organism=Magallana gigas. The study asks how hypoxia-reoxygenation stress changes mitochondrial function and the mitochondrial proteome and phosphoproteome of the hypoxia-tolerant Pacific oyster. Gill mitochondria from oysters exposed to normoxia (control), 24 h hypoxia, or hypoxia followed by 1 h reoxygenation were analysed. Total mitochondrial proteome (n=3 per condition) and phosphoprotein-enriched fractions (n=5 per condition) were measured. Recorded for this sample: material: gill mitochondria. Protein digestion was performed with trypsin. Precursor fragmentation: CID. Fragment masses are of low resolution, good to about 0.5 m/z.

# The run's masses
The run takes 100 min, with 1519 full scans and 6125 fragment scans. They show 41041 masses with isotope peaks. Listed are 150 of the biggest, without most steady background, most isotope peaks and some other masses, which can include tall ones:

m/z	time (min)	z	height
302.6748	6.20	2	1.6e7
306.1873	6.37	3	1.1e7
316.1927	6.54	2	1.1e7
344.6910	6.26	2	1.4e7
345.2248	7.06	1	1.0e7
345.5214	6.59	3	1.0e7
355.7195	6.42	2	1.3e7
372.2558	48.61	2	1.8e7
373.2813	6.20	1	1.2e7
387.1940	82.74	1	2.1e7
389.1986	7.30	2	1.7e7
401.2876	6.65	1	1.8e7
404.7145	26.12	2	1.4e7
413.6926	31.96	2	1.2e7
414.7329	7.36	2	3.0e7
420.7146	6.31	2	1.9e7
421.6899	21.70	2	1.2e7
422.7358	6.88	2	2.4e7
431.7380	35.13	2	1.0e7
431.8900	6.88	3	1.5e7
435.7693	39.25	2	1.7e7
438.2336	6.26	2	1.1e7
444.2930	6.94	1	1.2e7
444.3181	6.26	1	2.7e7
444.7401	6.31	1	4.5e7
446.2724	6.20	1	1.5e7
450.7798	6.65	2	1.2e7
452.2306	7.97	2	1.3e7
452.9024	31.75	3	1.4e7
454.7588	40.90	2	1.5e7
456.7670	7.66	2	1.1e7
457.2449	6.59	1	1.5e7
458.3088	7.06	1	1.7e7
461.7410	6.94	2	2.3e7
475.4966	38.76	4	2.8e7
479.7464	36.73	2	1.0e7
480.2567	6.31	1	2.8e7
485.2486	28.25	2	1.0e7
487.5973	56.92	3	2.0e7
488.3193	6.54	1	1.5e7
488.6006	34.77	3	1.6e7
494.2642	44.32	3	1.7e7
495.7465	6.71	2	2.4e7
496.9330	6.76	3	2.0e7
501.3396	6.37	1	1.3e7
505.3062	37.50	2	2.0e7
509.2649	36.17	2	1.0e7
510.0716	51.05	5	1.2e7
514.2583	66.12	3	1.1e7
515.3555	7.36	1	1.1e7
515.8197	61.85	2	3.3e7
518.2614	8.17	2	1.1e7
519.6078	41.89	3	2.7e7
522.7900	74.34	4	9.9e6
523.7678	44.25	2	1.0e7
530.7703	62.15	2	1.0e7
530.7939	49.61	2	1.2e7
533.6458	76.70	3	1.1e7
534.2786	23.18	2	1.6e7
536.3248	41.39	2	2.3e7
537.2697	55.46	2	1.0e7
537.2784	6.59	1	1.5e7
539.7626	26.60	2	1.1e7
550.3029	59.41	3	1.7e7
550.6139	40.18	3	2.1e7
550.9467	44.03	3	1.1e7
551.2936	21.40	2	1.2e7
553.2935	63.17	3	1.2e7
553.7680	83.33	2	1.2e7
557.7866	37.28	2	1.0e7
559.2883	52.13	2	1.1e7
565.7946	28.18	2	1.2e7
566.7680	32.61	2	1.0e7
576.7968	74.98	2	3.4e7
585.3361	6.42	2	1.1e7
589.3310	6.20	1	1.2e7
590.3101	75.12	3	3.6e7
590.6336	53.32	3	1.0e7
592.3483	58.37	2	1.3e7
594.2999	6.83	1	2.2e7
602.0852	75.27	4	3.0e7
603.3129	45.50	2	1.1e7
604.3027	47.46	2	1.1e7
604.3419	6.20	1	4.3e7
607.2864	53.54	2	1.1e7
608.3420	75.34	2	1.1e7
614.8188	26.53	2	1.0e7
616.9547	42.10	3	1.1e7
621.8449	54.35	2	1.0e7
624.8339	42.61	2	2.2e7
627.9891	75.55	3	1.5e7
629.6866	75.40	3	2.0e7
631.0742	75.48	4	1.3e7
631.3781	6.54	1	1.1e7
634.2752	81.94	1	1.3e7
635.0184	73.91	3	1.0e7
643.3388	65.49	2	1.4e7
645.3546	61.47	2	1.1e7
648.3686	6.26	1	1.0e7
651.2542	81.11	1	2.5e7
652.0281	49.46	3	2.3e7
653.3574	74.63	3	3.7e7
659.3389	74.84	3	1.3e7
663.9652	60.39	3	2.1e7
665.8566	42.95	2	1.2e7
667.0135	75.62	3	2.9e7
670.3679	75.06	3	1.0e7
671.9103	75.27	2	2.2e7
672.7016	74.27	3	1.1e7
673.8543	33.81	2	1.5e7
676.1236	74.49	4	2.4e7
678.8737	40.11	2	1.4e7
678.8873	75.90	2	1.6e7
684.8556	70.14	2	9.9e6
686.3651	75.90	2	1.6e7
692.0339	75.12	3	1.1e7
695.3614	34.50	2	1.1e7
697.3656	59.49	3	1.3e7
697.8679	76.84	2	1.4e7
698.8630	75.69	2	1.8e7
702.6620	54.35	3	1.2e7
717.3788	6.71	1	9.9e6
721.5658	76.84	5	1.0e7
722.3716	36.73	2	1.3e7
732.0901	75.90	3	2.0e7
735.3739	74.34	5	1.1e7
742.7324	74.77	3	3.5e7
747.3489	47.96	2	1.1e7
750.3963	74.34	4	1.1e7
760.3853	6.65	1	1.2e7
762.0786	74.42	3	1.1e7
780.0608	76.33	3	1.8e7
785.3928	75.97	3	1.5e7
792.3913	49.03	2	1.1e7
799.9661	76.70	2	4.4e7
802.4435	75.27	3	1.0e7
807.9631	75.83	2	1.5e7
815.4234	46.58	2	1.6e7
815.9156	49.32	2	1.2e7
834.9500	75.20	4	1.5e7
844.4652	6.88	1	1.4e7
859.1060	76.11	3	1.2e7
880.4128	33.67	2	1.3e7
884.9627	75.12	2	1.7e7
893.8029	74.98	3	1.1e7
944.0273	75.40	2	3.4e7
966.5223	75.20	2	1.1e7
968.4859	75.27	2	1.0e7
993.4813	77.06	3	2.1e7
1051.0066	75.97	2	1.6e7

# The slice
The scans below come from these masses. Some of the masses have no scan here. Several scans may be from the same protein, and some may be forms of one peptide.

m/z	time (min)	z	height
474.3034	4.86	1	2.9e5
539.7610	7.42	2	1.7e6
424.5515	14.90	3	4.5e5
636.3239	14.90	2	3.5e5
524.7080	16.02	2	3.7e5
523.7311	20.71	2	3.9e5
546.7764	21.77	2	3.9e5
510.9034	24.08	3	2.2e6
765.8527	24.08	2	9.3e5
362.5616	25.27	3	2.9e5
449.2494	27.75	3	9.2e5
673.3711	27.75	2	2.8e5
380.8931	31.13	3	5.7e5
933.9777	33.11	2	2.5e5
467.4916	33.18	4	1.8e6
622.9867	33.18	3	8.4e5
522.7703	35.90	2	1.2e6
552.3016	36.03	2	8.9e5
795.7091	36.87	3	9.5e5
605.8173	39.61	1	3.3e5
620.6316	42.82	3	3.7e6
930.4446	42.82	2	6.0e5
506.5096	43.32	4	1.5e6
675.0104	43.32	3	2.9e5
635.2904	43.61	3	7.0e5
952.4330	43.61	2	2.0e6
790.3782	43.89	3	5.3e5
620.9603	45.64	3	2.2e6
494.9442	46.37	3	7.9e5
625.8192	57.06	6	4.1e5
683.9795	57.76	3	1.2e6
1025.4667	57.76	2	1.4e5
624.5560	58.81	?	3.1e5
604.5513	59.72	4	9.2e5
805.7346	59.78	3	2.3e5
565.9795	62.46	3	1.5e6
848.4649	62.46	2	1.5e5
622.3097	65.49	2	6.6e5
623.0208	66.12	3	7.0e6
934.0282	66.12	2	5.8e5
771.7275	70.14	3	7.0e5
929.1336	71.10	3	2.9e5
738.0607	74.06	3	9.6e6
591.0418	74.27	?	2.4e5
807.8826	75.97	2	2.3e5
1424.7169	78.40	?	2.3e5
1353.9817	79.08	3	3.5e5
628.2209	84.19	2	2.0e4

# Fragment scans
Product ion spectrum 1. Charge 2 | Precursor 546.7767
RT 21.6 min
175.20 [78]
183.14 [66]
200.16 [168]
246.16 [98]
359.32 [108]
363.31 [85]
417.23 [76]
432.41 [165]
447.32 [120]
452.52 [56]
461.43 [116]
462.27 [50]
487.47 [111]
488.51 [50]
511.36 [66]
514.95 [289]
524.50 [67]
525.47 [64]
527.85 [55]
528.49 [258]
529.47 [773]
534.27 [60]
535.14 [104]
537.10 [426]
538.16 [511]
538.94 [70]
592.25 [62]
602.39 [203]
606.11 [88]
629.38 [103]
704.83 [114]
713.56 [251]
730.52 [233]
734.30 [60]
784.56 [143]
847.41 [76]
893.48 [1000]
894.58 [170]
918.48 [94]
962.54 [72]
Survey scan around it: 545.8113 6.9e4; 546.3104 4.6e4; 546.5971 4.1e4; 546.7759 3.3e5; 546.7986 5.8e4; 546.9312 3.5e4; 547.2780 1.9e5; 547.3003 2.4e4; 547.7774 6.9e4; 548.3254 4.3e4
Candidates, best first: {"AQYQDQLAR": "99%"}
Source protein: ATPase family AAA domain-containing protein 3 (CGI_10006763, K1QPX1, Magallana gigas)
Peak annotations: 175.20 (y1), 183.14 (b2-NH3), 200.16 (b2), 246.16 (y2), 359.32 (y3), 363.31 (b3), 447.32 (y7^2+), 487.47 (y4), 488.51 (y4 isotope), 511.36 (y8^2+), 538.16 (precursor-H2O^2+), 602.39 (y5), 730.52 (y6), 734.30 (b6), 847.41 (b7), 893.48 (y7), 894.58 (y7 isotope), 918.48 (b8)

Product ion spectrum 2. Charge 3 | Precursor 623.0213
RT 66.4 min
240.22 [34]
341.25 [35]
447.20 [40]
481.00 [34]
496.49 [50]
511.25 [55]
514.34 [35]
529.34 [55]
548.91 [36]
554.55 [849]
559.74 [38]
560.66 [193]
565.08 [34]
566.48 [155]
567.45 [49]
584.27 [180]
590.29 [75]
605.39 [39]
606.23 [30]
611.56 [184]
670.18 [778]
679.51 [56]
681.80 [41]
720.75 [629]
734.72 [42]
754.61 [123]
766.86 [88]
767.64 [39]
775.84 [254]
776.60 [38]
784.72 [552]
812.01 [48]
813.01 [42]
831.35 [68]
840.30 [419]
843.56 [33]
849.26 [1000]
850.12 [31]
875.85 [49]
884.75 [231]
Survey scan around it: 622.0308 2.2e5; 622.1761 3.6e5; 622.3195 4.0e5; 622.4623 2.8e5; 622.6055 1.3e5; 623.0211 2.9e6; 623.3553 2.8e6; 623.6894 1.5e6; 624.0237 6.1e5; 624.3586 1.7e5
Candidates, best first: {"VAEQTPLTALYIAHLAR": "99%"}
Source protein: aldehyde dehydrogenase (NAD(+)) (CGI_10012671, K1QNT7, Magallana gigas)
Peak annotations: 496.49 (y4), 511.25 (b5-H2O), 514.34 (y9^2+), 529.34 (b5), 560.66 (y15-H2O^3+), 565.08 (y10^2+), 566.48 (y15^3+), 584.27 (y16-H2O^3+), 670.18 (y12^2+), 720.75 (y13^2+), 775.84 (y14-H2O^2+ or y14-NH3^2+), 784.72 (y14^2+), 840.30 (b8 or y15-H2O^2+), 843.56 (y7), 849.26 (y15^2+), 884.75 (y16^2+)

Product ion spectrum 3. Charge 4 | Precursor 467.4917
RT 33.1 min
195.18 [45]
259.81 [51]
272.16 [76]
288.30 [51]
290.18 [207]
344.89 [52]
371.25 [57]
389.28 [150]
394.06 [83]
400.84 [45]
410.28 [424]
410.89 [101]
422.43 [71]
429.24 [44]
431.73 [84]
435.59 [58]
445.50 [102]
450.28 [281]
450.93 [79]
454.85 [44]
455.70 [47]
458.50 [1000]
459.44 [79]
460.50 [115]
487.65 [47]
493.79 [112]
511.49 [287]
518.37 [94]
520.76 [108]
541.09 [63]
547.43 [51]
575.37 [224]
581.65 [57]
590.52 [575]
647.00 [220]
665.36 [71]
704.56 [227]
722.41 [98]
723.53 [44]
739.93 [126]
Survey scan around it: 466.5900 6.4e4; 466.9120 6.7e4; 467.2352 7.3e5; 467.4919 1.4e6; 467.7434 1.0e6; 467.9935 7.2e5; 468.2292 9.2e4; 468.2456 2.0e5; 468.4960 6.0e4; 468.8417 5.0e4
Candidates, best first: {"LNTHSNRQEVLDAVDR": "99%"}
Source protein: VWFA domain-containing protein (A0A8W8ITY3, Magallana gigas)
Peak annotations: 195.18 (y3^2+), 272.16 (y2-H2O), 288.30 (y5^2+), 290.18 (y2), 344.89 (y6^2+), 371.25 (y3-H2O), 389.28 (y3), 394.06 (b10^3+ or y7^2+), 431.73 (b11^3+), 458.50 (y8^2+), 460.50 (y4), 493.79 (b13^3+), 541.09 (b9^2+), 575.37 (y5), 590.52 (b10^2+), 647.00 (b11^2+), 704.56 (b12^2+), 739.93 (b13^2+)

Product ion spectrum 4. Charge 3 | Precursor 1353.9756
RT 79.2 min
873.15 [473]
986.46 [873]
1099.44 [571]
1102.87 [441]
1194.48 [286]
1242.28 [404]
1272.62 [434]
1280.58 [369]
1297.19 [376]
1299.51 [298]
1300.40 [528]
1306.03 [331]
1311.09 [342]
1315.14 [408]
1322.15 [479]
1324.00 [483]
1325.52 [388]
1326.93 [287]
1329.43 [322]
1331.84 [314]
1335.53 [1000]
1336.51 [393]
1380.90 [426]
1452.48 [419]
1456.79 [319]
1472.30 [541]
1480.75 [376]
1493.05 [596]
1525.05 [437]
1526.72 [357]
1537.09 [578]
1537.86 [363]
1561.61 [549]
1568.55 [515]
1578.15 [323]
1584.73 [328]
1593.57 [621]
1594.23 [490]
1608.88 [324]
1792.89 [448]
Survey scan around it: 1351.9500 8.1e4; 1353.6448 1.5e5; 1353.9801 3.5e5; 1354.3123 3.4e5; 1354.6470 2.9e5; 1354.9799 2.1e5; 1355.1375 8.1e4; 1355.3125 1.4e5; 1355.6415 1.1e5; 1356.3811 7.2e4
Candidates, best first: {"PEPEHM(ox)EEGEVETFAFQAEIAQLMSLIINTFYSNK with an M+1 precursor": "75%"}
Source protein: Heat shock protein HSP 90-alpha 1 (CGI_10017621, K1PNQ5, Magallana gigas), if the peptide is right
Peak annotations: 873.15 (y7), 986.46 (y8), 1099.44 (y9), 1102.87 (b19^2+), 1194.48 (b21^2+ or y10-H2O), 1280.58 (b11), 1299.51 (y11), 1315.14 (b23^2+), 1325.52 (y23^2+), 1380.90 (b24^2+), 1480.75 (b26^2+), 1537.09 (b27^2+), 1593.57 (b28^2+)

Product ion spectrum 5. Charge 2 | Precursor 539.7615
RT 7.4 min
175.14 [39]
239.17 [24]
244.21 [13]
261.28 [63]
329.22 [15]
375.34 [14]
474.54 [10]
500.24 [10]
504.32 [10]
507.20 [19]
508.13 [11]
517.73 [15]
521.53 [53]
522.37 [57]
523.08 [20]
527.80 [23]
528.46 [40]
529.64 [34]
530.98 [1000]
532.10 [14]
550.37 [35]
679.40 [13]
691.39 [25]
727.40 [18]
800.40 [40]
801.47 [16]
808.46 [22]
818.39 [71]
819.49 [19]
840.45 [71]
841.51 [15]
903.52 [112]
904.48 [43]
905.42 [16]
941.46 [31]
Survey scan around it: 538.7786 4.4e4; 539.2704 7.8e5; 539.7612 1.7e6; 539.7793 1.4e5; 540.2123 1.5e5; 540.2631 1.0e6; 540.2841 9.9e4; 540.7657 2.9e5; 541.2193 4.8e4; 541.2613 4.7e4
Candidates, best first: {"HTLSYTDNK": "98%"}
Source protein: Succinate dehydrogenase [ubiquinone] flavoprotein subunit, mitochondrial (CGI_10022522, K1R115, Magallana gigas)
Peak annotations: 239.17 (b2), 261.28 (y2), 530.98 (precursor-H2O^2+), 800.40 (b7-H2O), 801.47 (b7-H2O isotope), 818.39 (b7), 819.49 (b7 isotope), 840.45 (y7), 841.51 (y7 isotope), 941.46 (y8)

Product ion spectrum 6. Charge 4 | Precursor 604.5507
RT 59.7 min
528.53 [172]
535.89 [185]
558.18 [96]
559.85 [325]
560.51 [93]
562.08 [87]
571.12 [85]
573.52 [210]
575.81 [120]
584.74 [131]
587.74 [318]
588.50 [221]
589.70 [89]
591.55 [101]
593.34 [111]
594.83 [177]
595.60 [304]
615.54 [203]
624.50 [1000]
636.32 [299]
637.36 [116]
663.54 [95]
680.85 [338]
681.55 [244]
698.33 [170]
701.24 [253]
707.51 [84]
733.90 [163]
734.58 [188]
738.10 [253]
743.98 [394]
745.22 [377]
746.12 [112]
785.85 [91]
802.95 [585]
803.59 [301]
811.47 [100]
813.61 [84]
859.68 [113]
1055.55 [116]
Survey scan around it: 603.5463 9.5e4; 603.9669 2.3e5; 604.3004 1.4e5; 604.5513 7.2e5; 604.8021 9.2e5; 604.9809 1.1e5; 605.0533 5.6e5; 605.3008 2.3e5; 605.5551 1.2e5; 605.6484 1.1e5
Candidates, best first: {"ADQLKAAIDEIEFQNGETHTGK": "90%"}
Source protein: VWFA domain-containing protein (A0A8W8ITY3, Magallana gigas)
Peak annotations: 528.53 (b10^2+), 559.85 (y10^2+), 573.52 (y15^3+), 584.74 (b11^2+), 624.50 (y11^2+), 663.54 (y18^3+), 680.85 (y12^2+), 698.33 (b7), 701.24 (y19^3+), 743.98 (y20^3+), 802.95 (y14^2+), 811.47 (b8), 859.68 (y15^2+), 1055.55 (b10)

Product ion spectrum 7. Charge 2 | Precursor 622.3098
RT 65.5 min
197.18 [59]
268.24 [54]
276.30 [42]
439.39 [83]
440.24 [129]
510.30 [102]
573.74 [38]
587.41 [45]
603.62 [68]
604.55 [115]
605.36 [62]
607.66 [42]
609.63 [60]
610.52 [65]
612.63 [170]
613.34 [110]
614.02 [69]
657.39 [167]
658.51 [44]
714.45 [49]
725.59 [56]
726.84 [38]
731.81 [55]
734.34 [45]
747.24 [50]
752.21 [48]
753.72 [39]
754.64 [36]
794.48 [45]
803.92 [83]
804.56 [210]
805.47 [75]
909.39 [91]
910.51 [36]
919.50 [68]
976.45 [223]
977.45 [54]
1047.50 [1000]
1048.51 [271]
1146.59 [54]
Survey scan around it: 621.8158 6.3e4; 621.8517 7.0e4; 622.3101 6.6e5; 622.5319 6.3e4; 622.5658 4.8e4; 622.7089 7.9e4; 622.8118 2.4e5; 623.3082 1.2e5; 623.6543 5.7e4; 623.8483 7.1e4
Candidates, best first: {"PVAGDFFAYTR": "99%"}
Source protein: aldehyde dehydrogenase (NAD(+)) (CGI_10012671, K1QNT7, Magallana gigas)
Peak annotations: 197.18 (b2), 268.24 (b3), 276.30 (y2), 439.39 (y3), 440.24 (b5), 510.30 (y4), 573.74 (y10^2+), 587.41 (b6), 613.34 (precursor-H2O^2+), 657.39 (y5), 658.51 (y5 isotope), 734.34 (b7), 804.56 (y6), 805.47 (b8), 919.50 (y7), 976.45 (y8), 977.45 (y8 isotope), 1047.50 (y9), 1048.51 (y9 isotope), 1146.59 (y10)

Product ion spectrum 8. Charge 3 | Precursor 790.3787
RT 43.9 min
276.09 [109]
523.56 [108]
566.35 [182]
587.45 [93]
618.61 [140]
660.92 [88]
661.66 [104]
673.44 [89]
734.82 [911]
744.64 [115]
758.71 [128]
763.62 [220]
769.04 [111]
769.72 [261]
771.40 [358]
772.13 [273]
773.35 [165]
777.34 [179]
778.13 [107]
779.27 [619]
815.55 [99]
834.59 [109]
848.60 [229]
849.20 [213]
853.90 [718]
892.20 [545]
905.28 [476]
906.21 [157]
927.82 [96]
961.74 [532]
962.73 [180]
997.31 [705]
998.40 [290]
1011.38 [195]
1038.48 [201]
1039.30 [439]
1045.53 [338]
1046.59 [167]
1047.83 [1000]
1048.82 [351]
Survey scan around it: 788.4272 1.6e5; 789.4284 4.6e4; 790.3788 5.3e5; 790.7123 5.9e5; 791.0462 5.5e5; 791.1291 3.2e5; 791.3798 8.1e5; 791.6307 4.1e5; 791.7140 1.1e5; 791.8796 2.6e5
Candidates, best first: {"M(ox)QTAINNMEFKPGGTDTGEAIK": "90%"}
Source protein: VWFA domain-containing protein (A0A8W8ITY3, Magallana gigas)
Peak annotations: 276.09 (b2), 523.56 (y11^2+), 587.45 (y12^2+), 660.92 (y13^2+), 771.40 (b7-H2O), 834.59 (y8), 905.28 (y17^2+), 961.74 (y18^2+), 997.31 (y19^2+), 1045.53 (y11), 1046.59 (y11 isotope), 1047.83 (y20^2+)

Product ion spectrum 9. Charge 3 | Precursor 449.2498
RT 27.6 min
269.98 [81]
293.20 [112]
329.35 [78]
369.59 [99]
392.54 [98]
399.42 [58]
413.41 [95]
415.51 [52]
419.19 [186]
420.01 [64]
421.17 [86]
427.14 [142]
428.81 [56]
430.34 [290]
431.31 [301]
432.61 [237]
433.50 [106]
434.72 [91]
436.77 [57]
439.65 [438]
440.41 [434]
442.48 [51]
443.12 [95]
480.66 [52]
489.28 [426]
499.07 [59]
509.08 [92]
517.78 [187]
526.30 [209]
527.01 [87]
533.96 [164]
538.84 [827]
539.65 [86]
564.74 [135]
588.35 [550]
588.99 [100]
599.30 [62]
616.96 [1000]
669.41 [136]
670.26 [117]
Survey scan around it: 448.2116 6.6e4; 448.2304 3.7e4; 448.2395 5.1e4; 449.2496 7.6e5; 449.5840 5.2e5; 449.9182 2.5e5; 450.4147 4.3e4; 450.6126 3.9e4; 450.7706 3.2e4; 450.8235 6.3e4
Candidates, best first: {"IGVVITDGDSKNK": "90%"}
Source protein: VWFA domain-containing protein (A0A8W8ITY3, Magallana gigas)
Peak annotations: 432.61 (y8^2+), 489.28 (y9^2+), 538.84 (y10^2+), 588.35 (y11^2+), 616.96 (y12^2+)

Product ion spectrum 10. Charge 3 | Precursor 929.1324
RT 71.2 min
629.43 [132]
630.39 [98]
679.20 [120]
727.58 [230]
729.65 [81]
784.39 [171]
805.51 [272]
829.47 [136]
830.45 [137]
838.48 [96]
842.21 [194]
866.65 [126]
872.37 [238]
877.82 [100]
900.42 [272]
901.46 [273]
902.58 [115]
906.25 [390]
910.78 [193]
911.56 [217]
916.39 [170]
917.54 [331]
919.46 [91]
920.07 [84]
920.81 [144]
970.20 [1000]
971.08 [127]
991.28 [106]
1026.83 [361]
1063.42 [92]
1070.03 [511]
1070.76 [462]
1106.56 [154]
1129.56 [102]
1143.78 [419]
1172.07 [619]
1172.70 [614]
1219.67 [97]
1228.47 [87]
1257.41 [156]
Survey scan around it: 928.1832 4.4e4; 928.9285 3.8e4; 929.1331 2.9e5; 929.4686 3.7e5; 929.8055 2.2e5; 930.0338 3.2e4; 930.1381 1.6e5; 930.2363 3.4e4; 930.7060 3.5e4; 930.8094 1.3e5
Candidates, best first: {"GNTGLGFSIAGGADNPHIGEDPSIFITK": "99%"}
Source protein: Disks large-like protein 1 (A0A8W8IR75, Magallana gigas)
Peak annotations: 727.58 (y13^2+), 805.51 (y7), 829.47 (b9-H2O), 830.45 (b9-NH3), 842.21 (y15^2+), 872.37 (y26^3+), 877.82 (y16^2+), 900.42 (b10-H2O), 901.46 (b10-NH3), 902.58 (b10-NH3 isotope), 906.25 (y17^2+), 970.20 (y19^2+), 991.28 (b21^2+), 1026.83 (y20^2+), 1070.03 (y21^2+), 1106.56 (y10), 1143.78 (y22^2+), 1172.07 (y23^2+), 1219.67 (y11), 1257.41 (y25^2+)

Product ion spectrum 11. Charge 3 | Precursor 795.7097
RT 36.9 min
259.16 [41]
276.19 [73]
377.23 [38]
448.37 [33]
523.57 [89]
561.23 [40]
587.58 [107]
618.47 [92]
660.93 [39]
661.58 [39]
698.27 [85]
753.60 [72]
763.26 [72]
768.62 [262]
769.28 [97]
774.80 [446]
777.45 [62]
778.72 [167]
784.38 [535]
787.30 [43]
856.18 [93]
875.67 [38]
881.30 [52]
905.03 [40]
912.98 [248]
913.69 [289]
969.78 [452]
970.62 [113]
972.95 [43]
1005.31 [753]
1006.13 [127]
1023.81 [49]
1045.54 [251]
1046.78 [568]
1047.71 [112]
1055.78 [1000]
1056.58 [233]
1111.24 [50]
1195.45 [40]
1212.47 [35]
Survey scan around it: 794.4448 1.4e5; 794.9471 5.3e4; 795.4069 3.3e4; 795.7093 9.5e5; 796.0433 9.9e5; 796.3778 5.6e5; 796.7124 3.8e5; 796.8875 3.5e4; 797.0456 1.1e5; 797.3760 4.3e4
Relative to scan 8, the neutral mass is about 15.99 Da heavier. Recurring here: scan 8's b2, y11, y11^2+, y12^2+ and y13^2+. Shifted by that mass, divided by the ion's charge: that scan's y17^2+ to 912.98, y18^2+ to 969.78, y19^2+ to 1005.31, y20^2+ to 1055.78.
Candidates, best first: {"M(ox)QTAINNM(ox)EFKPGGTDTGEAIK": "90%"}
Source protein: VWFA domain-containing protein (A0A8W8ITY3, Magallana gigas)
Peak annotations: 276.19 (b2), 377.23 (b3), 448.37 (b4), 523.57 (y11^2+), 561.23 (b5), 587.58 (y12^2+), 618.47 (y6), 660.93 (y13^2+), 698.27 (y20-H2O^3+), 856.18 (y16^2+), 875.67 (b16-H2O^2+), 912.98 (y17^2+), 969.78 (y18^2+), 1005.31 (y19^2+), 1045.54 (y11), 1046.78 (y20-H2O^2+), 1055.78 (y20^2+), 1195.45 (b10-NH3), 1212.47 (b10)

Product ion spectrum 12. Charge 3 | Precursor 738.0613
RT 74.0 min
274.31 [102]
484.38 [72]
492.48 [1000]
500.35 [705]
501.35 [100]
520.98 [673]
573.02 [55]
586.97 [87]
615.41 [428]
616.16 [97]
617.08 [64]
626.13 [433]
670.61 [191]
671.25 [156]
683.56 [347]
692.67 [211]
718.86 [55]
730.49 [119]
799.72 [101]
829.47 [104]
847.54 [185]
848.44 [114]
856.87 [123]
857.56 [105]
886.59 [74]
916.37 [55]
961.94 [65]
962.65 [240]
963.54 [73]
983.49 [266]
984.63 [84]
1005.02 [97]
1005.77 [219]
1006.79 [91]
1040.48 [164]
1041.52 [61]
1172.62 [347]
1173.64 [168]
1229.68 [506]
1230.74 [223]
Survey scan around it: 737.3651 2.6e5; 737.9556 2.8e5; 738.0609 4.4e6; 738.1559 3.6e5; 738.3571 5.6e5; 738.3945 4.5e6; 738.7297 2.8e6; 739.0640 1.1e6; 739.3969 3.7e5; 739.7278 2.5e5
Candidates, best first: unassigned

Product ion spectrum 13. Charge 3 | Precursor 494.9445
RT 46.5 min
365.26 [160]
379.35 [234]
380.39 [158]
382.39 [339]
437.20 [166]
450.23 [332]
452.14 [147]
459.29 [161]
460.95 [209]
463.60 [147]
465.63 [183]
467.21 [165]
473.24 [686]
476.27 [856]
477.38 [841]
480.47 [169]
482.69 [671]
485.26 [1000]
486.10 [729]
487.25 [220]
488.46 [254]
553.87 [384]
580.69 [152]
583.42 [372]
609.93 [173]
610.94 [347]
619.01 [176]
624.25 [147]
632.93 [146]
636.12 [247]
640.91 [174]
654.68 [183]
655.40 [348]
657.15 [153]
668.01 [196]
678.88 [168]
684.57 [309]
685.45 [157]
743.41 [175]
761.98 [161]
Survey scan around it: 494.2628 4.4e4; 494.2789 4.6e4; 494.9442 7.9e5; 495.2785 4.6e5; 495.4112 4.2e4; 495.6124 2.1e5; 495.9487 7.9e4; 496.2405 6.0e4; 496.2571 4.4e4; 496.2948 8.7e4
Candidates, best first: unassigned

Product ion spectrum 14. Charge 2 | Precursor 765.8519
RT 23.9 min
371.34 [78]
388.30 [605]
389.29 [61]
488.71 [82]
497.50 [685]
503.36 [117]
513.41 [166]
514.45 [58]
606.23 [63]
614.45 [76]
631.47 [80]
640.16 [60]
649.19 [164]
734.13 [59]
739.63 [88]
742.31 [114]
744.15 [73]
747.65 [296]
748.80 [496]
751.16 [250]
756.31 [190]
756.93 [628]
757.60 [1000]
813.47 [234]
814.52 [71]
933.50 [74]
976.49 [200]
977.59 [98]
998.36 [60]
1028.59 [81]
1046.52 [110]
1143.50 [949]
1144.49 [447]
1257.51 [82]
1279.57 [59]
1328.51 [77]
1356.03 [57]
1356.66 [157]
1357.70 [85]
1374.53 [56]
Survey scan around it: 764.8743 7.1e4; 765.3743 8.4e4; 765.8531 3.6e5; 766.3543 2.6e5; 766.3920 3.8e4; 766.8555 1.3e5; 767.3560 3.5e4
Candidates, best first: {"SFSSEYGNRDNVR": "99%"}
Source protein: VWFA domain-containing protein (A0A8W8ITY3, Magallana gigas)
Peak annotations: 371.34 (y3-NH3), 388.30 (y3), 389.29 (y3 isotope), 497.50 (y8^2+), 503.36 (y4), 649.19 (y11^2+), 756.93 (precursor-H2O^2+), 813.47 (y7-NH3), 814.52 (y7-NH3 isotope), 976.49 (y8-NH3), 977.59 (y8-NH3 isotope), 1028.59 (b9), 1143.50 (b10), 1144.49 (b10 isotope), 1257.51 (b11), 1279.57 (y11-NH3), 1356.66 (b12), 1357.70 (b12 isotope)

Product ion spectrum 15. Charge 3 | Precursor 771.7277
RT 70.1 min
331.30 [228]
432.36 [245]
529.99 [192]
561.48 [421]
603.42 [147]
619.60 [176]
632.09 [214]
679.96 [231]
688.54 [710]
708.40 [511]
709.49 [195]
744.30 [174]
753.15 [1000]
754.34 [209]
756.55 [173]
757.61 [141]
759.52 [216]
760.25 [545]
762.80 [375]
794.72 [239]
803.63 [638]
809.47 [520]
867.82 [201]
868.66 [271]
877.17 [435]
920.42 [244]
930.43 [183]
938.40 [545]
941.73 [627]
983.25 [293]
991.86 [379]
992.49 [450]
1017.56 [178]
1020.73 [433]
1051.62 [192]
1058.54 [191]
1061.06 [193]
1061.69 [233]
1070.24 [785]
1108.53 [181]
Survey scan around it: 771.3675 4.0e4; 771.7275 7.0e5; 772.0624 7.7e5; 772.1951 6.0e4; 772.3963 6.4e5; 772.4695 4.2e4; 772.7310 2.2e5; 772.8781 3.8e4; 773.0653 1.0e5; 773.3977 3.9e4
Candidates, best first: {"FAVDRNQVQFGLETFETGVR": "99%"}
Source protein: VWFA domain-containing protein (A0A8W8ITY3, Magallana gigas)
Peak annotations: 331.30 (y3), 432.36 (y4), 529.99 (b9^2+), 561.48 (y5), 603.42 (b10^2+), 619.60 (y11-H2O^2+), 632.09 (b11^2+), 688.54 (b12^2+), 708.40 (y6), 709.49 (y6 isotope), 753.15 (b13^2+), 803.63 (b14^2+), 809.47 (y7), 877.17 (b15^2+), 920.42 (y8-H2O), 930.43 (b8), 938.40 (y8), 941.73 (b16^2+), 983.25 (b17-H2O^2+), 991.86 (b17^2+), 1020.73 (b18^2+), 1051.62 (y9), 1058.54 (b9), 1061.06 (b19-H2O^2+), 1070.24 (b19^2+), 1108.53 (y10)

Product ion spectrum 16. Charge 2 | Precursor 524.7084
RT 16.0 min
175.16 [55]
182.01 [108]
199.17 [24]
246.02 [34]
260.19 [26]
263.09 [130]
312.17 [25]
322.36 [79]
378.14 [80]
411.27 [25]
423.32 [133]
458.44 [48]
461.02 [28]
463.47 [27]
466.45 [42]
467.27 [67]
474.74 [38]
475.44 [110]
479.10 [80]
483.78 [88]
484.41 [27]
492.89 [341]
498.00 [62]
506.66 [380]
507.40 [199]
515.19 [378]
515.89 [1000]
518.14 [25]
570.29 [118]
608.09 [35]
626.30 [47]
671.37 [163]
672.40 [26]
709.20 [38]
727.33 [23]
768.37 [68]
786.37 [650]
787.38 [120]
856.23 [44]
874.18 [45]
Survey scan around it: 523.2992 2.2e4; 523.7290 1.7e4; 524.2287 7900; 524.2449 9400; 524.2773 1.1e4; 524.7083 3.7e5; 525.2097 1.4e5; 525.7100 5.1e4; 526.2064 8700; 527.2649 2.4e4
Candidates, best first: {"DM(ox)DTM(ox)TFR": "99%"}
Source protein: methylmalonate-semialdehyde dehydrogenase (CoA acylating) (CGI_10016140, K1R252, Magallana gigas)
Peak annotations: 175.16 (y1), 263.09 (b2), 322.36 (y2), 378.14 (b3), 423.32 (y3), 467.27 (y7^2+), 479.10 (b4), 515.89 (precursor-H2O^2+), 570.29 (y4), 626.30 (b5), 671.37 (y5), 672.40 (y5 isotope), 709.20 (b6-H2O), 727.33 (b6), 768.37 (y6-H2O), 786.37 (y6), 787.38 (y6 isotope), 856.23 (b7-H2O)

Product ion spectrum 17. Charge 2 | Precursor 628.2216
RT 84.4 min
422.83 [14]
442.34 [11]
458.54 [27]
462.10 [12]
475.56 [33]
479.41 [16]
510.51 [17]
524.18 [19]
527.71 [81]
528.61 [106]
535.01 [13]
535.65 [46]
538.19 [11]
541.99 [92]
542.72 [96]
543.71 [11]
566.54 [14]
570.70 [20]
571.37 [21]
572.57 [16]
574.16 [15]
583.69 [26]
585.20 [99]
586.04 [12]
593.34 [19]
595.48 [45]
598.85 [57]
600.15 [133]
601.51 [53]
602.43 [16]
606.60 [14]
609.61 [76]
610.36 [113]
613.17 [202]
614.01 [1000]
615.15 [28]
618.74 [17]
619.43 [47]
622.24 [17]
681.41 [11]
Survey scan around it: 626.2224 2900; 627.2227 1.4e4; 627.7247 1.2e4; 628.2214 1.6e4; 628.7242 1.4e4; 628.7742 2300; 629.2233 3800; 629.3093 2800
Candidates, best first: no reliable match

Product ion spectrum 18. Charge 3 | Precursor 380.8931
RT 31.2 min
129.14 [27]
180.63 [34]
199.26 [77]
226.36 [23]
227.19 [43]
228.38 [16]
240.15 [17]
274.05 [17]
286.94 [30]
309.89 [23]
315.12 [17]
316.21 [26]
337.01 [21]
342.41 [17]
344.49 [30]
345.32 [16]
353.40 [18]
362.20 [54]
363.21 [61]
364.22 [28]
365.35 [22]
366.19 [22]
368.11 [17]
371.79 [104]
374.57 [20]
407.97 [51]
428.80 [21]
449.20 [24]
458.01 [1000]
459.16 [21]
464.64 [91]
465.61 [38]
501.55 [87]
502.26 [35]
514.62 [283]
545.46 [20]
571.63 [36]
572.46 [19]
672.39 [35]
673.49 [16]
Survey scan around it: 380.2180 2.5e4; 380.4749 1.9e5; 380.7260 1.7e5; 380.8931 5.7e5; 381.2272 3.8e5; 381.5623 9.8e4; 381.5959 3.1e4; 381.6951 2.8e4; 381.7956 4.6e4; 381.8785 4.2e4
Candidates, best first: {"LLNKPEDALK": "80%"}
Source protein: ATPase family AAA domain-containing protein 3 (CGI_10006763, K1QPX1, Magallana gigas), if the peptide is right
Peak annotations: 129.14 (y1-H2O), 199.26 (a2), 227.19 (b2), 458.01 (y8^2+), 514.62 (y9^2+), 672.39 (y6), 673.49 (y6 isotope)

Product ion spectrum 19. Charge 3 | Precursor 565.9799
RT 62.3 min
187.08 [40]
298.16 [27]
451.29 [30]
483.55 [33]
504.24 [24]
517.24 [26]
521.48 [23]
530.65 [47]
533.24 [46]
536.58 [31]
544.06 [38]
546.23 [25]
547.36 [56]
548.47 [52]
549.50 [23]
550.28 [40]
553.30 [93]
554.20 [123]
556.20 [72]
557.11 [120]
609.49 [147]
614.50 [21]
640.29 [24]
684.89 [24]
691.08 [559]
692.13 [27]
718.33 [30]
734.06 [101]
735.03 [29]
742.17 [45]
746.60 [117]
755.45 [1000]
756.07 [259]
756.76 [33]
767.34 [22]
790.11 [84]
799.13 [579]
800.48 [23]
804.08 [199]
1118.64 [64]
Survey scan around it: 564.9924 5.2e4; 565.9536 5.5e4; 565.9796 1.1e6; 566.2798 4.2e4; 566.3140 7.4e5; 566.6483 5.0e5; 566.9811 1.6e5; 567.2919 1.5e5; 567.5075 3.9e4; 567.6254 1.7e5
Candidates, best first: {"VSEYVPEIVEYIKK": "90%"}
Source protein: Cysteine--tRNA ligase, cytoplasmic (A0A8W8MSS6, Magallana gigas)
Peak annotations: 187.08 (b2), 550.28 (a5), 609.49 (y10^2+), 691.08 (y11^2+), 746.60 (y12-H2O^2+), 755.45 (y12^2+), 790.11 (y13-H2O^2+), 799.13 (y13^2+), 804.08 (b7), 1118.64 (y9)

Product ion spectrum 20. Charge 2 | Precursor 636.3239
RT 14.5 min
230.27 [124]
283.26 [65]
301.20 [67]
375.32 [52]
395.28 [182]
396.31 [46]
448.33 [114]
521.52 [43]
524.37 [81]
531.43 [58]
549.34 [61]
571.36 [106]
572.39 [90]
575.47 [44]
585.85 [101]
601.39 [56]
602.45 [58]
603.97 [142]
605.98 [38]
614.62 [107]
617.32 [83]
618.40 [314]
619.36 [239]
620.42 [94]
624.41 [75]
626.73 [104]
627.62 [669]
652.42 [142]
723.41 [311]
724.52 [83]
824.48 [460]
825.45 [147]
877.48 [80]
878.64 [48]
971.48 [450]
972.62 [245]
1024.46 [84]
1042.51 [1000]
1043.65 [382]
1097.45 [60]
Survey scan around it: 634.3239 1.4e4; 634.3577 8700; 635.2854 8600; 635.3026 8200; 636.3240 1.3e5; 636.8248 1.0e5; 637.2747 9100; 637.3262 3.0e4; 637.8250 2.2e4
Candidates, best first: {"TKAFTAQEGYR": "99%"}
Source protein: VWFA domain-containing protein (A0A8W8ITY3, Magallana gigas)
Peak annotations: 230.27 (b2), 283.26 (b3-H2O), 301.20 (b3), 395.28 (y3), 396.31 (y3 isotope), 448.33 (b4), 524.37 (y4), 531.43 (b5-H2O), 549.34 (b5), 585.85 (y10^2+), 602.45 (b6-H2O), 620.42 (b6), 627.62 (precursor-H2O^2+), 652.42 (y5), 723.41 (y6), 724.52 (y6 isotope), 824.48 (y7), 825.45 (y7 isotope), 877.48 (b8), 878.64 (b8 isotope), 971.48 (y8), 972.62 (y8 isotope), 1024.46 (y9-H2O), 1042.51 (y9), 1043.65 (y9 isotope)

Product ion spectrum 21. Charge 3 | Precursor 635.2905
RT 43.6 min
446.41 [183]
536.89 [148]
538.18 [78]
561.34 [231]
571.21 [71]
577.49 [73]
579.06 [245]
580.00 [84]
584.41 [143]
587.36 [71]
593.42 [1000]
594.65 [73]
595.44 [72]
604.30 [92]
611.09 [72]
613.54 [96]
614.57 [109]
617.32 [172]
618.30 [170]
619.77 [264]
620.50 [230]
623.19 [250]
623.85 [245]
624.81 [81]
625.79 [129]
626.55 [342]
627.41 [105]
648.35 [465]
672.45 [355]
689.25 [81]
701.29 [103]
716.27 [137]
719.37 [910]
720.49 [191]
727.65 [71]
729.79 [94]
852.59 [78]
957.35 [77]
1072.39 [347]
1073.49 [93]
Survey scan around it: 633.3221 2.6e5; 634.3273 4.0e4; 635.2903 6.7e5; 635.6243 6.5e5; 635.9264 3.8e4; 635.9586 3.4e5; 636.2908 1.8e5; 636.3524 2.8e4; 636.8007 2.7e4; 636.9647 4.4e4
Candidates, best first: {"NTDQQELQDIASDPDSK": "99%"}
Source protein: VWFA domain-containing protein (A0A8W8ITY3, Magallana gigas)
Peak annotations: 446.41 (y4), 536.89 (b9^2+), 538.18 (y10^2+), 561.34 (y5), 584.41 (b10-H2O^2+), 587.36 (b5), 593.42 (b10^2+), 648.35 (y6), 672.45 (b12^2+), 701.29 (y7-H2O), 716.27 (b6), 719.37 (y7), 720.49 (y7 isotope), 729.79 (b13^2+), 957.35 (b8), 1072.39 (b9), 1073.49 (b9 isotope)

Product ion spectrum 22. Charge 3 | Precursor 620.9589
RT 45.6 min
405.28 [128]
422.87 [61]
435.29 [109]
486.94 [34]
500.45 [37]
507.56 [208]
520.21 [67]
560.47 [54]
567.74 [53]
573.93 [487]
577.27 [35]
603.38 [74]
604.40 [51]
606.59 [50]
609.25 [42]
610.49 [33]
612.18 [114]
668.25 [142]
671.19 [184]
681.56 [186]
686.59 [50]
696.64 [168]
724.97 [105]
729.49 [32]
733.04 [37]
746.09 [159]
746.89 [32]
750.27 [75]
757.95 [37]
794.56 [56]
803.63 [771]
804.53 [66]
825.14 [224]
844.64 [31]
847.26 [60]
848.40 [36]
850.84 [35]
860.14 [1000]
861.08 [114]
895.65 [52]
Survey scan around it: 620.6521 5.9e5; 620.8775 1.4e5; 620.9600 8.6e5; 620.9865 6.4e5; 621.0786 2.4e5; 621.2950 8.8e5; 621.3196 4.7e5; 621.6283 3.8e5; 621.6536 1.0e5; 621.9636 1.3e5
Candidates, best first: {"AAIDEIEFQN(deam)GETHTGK": "95%"}
Source protein: VWFA domain-containing protein (A0A8W8ITY3, Magallana gigas)
Peak annotations: 422.87 (y8^2+), 486.94 (y9^2+), 560.47 (y10^2+), 573.93 (y15^3+), 681.56 (y12^2+), 729.49 (y7), 746.09 (y13^2+), 803.63 (y14^2+), 860.14 (y15^2+), 895.65 (y16^2+)

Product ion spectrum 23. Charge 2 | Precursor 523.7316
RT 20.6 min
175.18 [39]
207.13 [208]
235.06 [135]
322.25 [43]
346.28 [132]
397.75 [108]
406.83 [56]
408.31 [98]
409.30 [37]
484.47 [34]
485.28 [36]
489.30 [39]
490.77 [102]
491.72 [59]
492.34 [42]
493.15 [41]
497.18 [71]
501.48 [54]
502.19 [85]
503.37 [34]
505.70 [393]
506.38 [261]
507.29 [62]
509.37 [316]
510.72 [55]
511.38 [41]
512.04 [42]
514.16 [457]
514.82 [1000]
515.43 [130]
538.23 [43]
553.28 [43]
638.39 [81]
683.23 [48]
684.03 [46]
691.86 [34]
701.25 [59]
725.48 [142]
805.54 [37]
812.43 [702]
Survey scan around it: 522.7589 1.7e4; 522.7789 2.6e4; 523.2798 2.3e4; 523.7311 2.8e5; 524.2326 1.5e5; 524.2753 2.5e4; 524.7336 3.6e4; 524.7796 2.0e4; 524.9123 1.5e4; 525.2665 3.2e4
Candidates, best first: {"SFSSEYGNR": "99%"}
Source protein: VWFA domain-containing protein (A0A8W8ITY3, Magallana gigas)
Peak annotations: 175.18 (y1), 207.13 (a2), 235.06 (b2), 322.25 (b3), 346.28 (y3), 397.75 (y7-H2O^2+), 406.83 (y7^2+), 409.30 (b4), 492.34 (y4-NH3), 509.37 (y4), 514.82 (precursor-H2O^2+), 538.23 (b5), 638.39 (y5), 701.25 (b6), 725.48 (y6), 812.43 (y7)

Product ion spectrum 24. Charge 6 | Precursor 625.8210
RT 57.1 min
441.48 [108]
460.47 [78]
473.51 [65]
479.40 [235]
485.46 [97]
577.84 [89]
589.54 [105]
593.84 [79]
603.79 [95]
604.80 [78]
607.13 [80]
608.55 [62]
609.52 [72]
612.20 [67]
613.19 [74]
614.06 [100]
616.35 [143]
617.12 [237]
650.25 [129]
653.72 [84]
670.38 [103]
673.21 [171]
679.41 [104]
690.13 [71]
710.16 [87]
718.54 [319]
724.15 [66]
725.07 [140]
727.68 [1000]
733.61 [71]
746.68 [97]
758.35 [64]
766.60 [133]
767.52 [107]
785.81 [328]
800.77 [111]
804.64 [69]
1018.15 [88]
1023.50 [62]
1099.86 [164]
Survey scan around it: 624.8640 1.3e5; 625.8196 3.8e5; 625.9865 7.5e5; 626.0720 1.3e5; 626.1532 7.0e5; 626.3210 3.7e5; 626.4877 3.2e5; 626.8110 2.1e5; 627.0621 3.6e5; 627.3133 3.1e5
Candidates, best first: {"LNTHSNRQEVLDAVDRVSYVGGGGTNTGDALQHIR": "65%"}
Source protein: VWFA domain-containing protein (A0A8W8ITY3, Magallana gigas), if the peptide is right
Peak annotations: 650.25 (b6-NH3 or b17^3+), 670.38 (y13^2+), 679.41 (b18^3+), 727.68 (y15^2+ or b19-H2O^3+), 733.61 (b19^3+), 758.35 (y22^3+), 766.60 (b20^3+), 785.81 (b21^3+), 804.64 (b22^3+), 1018.15 (b18^2+), 1099.86 (b19^2+)

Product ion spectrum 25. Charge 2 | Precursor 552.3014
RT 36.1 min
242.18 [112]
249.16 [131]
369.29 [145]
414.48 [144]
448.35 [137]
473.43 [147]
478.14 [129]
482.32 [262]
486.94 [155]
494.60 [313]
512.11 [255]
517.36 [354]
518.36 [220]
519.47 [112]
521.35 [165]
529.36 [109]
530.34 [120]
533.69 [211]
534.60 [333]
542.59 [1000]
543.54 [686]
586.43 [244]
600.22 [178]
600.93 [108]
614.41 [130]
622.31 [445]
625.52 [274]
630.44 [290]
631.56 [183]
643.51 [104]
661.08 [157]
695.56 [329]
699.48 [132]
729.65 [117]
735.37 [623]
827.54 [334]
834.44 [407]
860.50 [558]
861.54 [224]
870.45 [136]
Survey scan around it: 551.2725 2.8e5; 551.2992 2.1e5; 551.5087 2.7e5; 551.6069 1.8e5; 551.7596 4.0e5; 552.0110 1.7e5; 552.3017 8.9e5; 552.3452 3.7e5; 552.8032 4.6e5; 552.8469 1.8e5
Candidates, best first: {"IGVVITDGDSK": "99%"}
Source protein: VWFA domain-containing protein (A0A8W8ITY3, Magallana gigas)
Peak annotations: 242.18 (a3), 369.29 (b4), 482.32 (b5), 521.35 (y5), 622.31 (y6), 735.37 (y7), 834.44 (y8), 870.45 (b9)

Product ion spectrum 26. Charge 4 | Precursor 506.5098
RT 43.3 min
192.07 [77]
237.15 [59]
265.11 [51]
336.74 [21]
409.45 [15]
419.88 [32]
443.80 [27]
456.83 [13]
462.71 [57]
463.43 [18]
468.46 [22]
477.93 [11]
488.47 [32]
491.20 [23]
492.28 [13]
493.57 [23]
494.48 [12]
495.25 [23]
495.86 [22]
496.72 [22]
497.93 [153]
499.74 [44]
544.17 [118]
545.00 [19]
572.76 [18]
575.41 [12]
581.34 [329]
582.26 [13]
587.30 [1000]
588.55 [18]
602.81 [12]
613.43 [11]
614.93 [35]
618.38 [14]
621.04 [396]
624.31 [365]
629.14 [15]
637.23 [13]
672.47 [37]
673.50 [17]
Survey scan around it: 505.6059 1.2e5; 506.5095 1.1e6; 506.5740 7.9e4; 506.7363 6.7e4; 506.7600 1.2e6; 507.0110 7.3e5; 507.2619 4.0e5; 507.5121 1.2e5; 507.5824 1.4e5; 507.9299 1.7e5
Candidates, best first: {"YTEDEELNKTKPIWTR": "99%"}
Source protein: Heat shock protein HSP 90-alpha 1 (CGI_10017621, K1PNQ5, Magallana gigas)
Peak annotations: 237.15 (a2), 265.11 (b2), 336.74 (y5^2+), 491.20 (b4-H2O), 497.93 (b8^2+), 544.17 (y13^3+), 587.30 (y14^3+), 621.04 (y15^3+), 672.47 (y5), 673.50 (y5 isotope)

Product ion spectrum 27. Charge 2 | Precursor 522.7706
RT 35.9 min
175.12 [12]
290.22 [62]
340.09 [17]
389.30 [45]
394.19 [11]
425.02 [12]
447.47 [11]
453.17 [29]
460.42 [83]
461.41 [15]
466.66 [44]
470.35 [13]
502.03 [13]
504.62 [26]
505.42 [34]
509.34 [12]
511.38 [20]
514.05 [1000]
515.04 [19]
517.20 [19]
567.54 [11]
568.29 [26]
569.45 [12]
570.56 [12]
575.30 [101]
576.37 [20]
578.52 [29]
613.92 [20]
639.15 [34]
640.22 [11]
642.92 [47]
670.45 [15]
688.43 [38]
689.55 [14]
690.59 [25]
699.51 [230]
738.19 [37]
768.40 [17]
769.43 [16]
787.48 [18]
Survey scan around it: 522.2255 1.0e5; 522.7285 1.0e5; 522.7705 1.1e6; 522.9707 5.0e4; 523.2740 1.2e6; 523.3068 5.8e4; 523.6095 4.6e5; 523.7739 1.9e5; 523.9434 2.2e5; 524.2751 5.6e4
Compared with scan 3, the neutral mass is about 822.41 Da lighter. Recurring here: scan 3's y2, y3, y4 and y5.
Candidates, best first: {"QEVLDAVDR": "99%"}
Source protein: VWFA domain-containing protein (A0A8W8ITY3, Magallana gigas)
Peak annotations: 290.22 (y2), 389.30 (y3), 460.42 (y4), 461.41 (y4 isotope), 514.05 (precursor-H2O^2+), 568.29 (b5-NH3), 569.45 (b5-NH3 isotope), 575.30 (y5), 576.37 (y5 isotope), 688.43 (y6), 689.55 (y6 isotope)

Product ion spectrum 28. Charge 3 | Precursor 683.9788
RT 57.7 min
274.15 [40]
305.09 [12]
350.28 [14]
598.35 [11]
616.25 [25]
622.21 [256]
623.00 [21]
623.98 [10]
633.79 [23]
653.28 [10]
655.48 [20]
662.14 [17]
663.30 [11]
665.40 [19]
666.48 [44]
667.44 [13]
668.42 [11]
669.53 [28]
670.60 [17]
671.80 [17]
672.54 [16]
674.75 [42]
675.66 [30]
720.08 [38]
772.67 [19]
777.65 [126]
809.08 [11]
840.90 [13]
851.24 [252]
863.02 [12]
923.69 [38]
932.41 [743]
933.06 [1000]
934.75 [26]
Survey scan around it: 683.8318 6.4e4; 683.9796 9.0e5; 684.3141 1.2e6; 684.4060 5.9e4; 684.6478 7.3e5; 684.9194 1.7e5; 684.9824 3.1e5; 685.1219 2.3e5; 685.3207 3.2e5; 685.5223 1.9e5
Candidates, best first: {"SVYFDTAAFDAAEGHSYAK": "99%"}
Source protein: Cysteine--tRNA ligase, cytoplasmic (A0A8W8MSS6, Magallana gigas)
Peak annotations: 622.21 (y17^3+), 633.79 (y12^2+), 669.53 (y13^2+), 720.08 (y14^2+), 777.65 (y15^2+), 851.24 (y16^2+), 932.41 (y17^2+)

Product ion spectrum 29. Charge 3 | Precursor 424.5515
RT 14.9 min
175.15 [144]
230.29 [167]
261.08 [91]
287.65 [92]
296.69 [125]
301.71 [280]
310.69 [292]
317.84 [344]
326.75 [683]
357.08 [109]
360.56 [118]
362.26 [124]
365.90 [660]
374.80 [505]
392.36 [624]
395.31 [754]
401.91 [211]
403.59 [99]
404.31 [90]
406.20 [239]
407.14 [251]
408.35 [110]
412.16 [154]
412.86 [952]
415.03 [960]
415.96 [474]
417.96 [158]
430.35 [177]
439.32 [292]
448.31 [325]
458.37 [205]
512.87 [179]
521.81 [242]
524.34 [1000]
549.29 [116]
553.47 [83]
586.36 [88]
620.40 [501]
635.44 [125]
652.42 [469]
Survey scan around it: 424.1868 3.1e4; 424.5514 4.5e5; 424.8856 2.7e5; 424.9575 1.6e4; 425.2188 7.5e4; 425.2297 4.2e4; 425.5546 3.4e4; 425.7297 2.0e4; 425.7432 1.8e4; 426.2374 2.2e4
Same neutral mass as scan 20, at another charge and at about the same time. Recurring here: scan 20's b2, b4, b6, y3, y4 and y5.
Candidates, best first: {"TKAFTAQEGYR": "99%"}
Source protein: VWFA domain-containing protein (A0A8W8ITY3, Magallana gigas)
Peak annotations: 175.15 (y1), 230.29 (b2), 301.71 (b6-H2O^2+), 310.69 (b6^2+), 326.75 (y5^2+), 362.26 (y6^2+), 365.90 (b7-H2O^2+), 374.80 (b7^2+), 395.31 (y3), 412.86 (y7^2+), 430.35 (b4-H2O or b8-H2O^2+), 439.32 (b8^2+), 448.31 (b4), 521.81 (y9^2+), 524.34 (y4), 549.29 (b5 or b10^2+), 620.40 (b6), 652.42 (y5)

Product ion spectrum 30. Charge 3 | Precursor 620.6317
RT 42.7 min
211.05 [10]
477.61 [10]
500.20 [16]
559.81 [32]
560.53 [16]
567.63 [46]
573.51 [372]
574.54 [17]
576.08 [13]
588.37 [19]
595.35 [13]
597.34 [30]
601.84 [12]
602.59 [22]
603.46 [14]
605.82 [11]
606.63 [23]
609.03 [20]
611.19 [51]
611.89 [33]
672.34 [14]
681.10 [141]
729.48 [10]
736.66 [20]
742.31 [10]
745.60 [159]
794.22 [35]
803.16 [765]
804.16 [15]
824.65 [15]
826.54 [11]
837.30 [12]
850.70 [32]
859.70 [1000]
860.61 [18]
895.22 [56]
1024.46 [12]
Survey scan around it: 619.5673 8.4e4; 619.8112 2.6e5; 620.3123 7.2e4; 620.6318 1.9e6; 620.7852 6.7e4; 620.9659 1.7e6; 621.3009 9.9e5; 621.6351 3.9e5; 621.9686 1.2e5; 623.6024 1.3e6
Compared with scan 22, this peptide measures about 0.98 Da lighter. Shared peaks include that scan's y12^2+, y13^2+, y14^2+, y15^2+, y15^3+ and y16^2+.
Candidates, best first: {"AAIDEIEFQNGETHTGK": "99%"}
Source protein: VWFA domain-containing protein (A0A8W8ITY3, Magallana gigas)
Peak annotations: 559.81 (y10^2+), 573.51 (y15^3+), 597.34 (y16^3+), 681.10 (y12^2+), 745.60 (y13^2+), 803.16 (y14^2+), 859.70 (y15^2+), 895.22 (y16^2+)

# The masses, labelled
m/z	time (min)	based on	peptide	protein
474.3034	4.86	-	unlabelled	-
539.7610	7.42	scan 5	HTLSYTDNK	Succinate dehydrogenase [ubiquinone] flavoprotein subunit, mitochondrial (K1R115)
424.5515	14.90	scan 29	TKAFTAQEGYR	VWFA domain-containing protein (A0A8W8ITY3)
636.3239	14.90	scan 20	TKAFTAQEGYR	VWFA domain-containing protein (A0A8W8ITY3)
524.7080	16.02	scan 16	DM(ox)DTM(ox)TFR	methylmalonate-semialdehyde dehydrogenase (CoA acylating) (K1R252)
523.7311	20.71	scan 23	SFSSEYGNR	VWFA domain-containing protein (A0A8W8ITY3)
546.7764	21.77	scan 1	AQYQDQLAR	ATPase family AAA domain-containing protein 3 (K1QPX1)
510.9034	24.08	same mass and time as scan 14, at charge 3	SFSSEYGNRDNVR	VWFA domain-containing protein (A0A8W8ITY3)
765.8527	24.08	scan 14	SFSSEYGNRDNVR	VWFA domain-containing protein (A0A8W8ITY3)
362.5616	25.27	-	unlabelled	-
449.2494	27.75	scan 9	IGVVITDGDSKNK	VWFA domain-containing protein (A0A8W8ITY3)
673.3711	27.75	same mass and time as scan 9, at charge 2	IGVVITDGDSKNK	VWFA domain-containing protein (A0A8W8ITY3)
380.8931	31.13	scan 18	LLNKPEDALK (uncertain)	ATPase family AAA domain-containing protein 3 (K1QPX1), if the peptide is right
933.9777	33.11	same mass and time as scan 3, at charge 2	LNTHSNRQEVLDAVDR	VWFA domain-containing protein (A0A8W8ITY3)
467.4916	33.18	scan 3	LNTHSNRQEVLDAVDR	VWFA domain-containing protein (A0A8W8ITY3)
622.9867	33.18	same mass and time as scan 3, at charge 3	LNTHSNRQEVLDAVDR	VWFA domain-containing protein (A0A8W8ITY3)
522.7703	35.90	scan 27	QEVLDAVDR	VWFA domain-containing protein (A0A8W8ITY3)
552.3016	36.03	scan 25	IGVVITDGDSK	VWFA domain-containing protein (A0A8W8ITY3)
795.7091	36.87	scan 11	M(ox)QTAINNM(ox)EFKPGGTDTGEAIK	VWFA domain-containing protein (A0A8W8ITY3)
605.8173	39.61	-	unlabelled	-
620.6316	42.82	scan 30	AAIDEIEFQNGETHTGK	VWFA domain-containing protein (A0A8W8ITY3)
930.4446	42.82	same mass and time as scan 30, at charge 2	AAIDEIEFQNGETHTGK	VWFA domain-containing protein (A0A8W8ITY3)
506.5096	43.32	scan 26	YTEDEELNKTKPIWTR	Heat shock protein HSP 90-alpha 1 (K1PNQ5)
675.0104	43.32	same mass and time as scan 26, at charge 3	YTEDEELNKTKPIWTR	Heat shock protein HSP 90-alpha 1 (K1PNQ5)
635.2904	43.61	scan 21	NTDQQELQDIASDPDSK	VWFA domain-containing protein (A0A8W8ITY3)
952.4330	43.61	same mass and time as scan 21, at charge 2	NTDQQELQDIASDPDSK	VWFA domain-containing protein (A0A8W8ITY3)
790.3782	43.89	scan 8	M(ox)QTAINNMEFKPGGTDTGEAIK	VWFA domain-containing protein (A0A8W8ITY3)
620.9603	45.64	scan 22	AAIDEIEFQN(deam)GETHTGK	VWFA domain-containing protein (A0A8W8ITY3)
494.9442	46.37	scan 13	unlabelled	-
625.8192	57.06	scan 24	LNTHSNRQEVLDAVDRVSYVGGGGTNTGDALQHIR (uncertain)	VWFA domain-containing protein (A0A8W8ITY3), if the peptide is right
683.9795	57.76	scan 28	SVYFDTAAFDAAEGHSYAK	Cysteine--tRNA ligase, cytoplasmic (A0A8W8MSS6)
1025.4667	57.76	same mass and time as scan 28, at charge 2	SVYFDTAAFDAAEGHSYAK	Cysteine--tRNA ligase, cytoplasmic (A0A8W8MSS6)
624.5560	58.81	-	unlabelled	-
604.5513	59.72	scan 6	ADQLKAAIDEIEFQNGETHTGK	VWFA domain-containing protein (A0A8W8ITY3)
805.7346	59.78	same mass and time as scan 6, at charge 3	ADQLKAAIDEIEFQNGETHTGK	VWFA domain-containing protein (A0A8W8ITY3)
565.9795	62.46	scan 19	VSEYVPEIVEYIKK	Cysteine--tRNA ligase, cytoplasmic (A0A8W8MSS6)
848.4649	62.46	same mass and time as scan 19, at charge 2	VSEYVPEIVEYIKK	Cysteine--tRNA ligase, cytoplasmic (A0A8W8MSS6)
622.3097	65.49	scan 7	PVAGDFFAYTR	aldehyde dehydrogenase (NAD(+)) (K1QNT7)
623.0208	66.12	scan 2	VAEQTPLTALYIAHLAR	aldehyde dehydrogenase (NAD(+)) (K1QNT7)
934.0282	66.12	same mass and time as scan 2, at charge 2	VAEQTPLTALYIAHLAR	aldehyde dehydrogenase (NAD(+)) (K1QNT7)
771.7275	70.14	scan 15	FAVDRNQVQFGLETFETGVR	VWFA domain-containing protein (A0A8W8ITY3)
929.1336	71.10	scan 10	GNTGLGFSIAGGADNPHIGEDPSIFITK	Disks large-like protein 1 (A0A8W8IR75)
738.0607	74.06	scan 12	unlabelled	-
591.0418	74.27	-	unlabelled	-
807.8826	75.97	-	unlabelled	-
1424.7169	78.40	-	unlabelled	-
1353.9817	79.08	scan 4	PEPEHM(ox)EEGEVETFAFQAEIAQLMSLIINTFYSNK with an M+1 precursor (uncertain)	Heat shock protein HSP 90-alpha 1 (K1PNQ5), if the peptide is right
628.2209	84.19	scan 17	unlabelled	-

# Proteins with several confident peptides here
- Scans 2 and 7: 2 peptides of aldehyde dehydrogenase (NAD(+)) (CGI_10012671, K1QNT7, Magallana gigas). These scans cover residues 164-174 and 212-228 of its 519 residues.
- Scans 3, 6, 8, 9, 11, 14, 15, 20, 21, 22, 23, 25, 27, 29 and 30: 12 peptides of VWFA domain-containing protein (A0A8W8ITY3, Magallana gigas). These scans cover residues 102-121, 126-141, 214-230, 330-351, 358-368, 520-541, 547-559 and 561-573 of its 636 residues. Scan 24 may belong here too.
- Scans 19 and 28: 2 peptides of Cysteine--tRNA ligase, cytoplasmic (A0A8W8MSS6, Magallana gigas). These scans cover residues 198-211 and 224-242 of its 700 residues.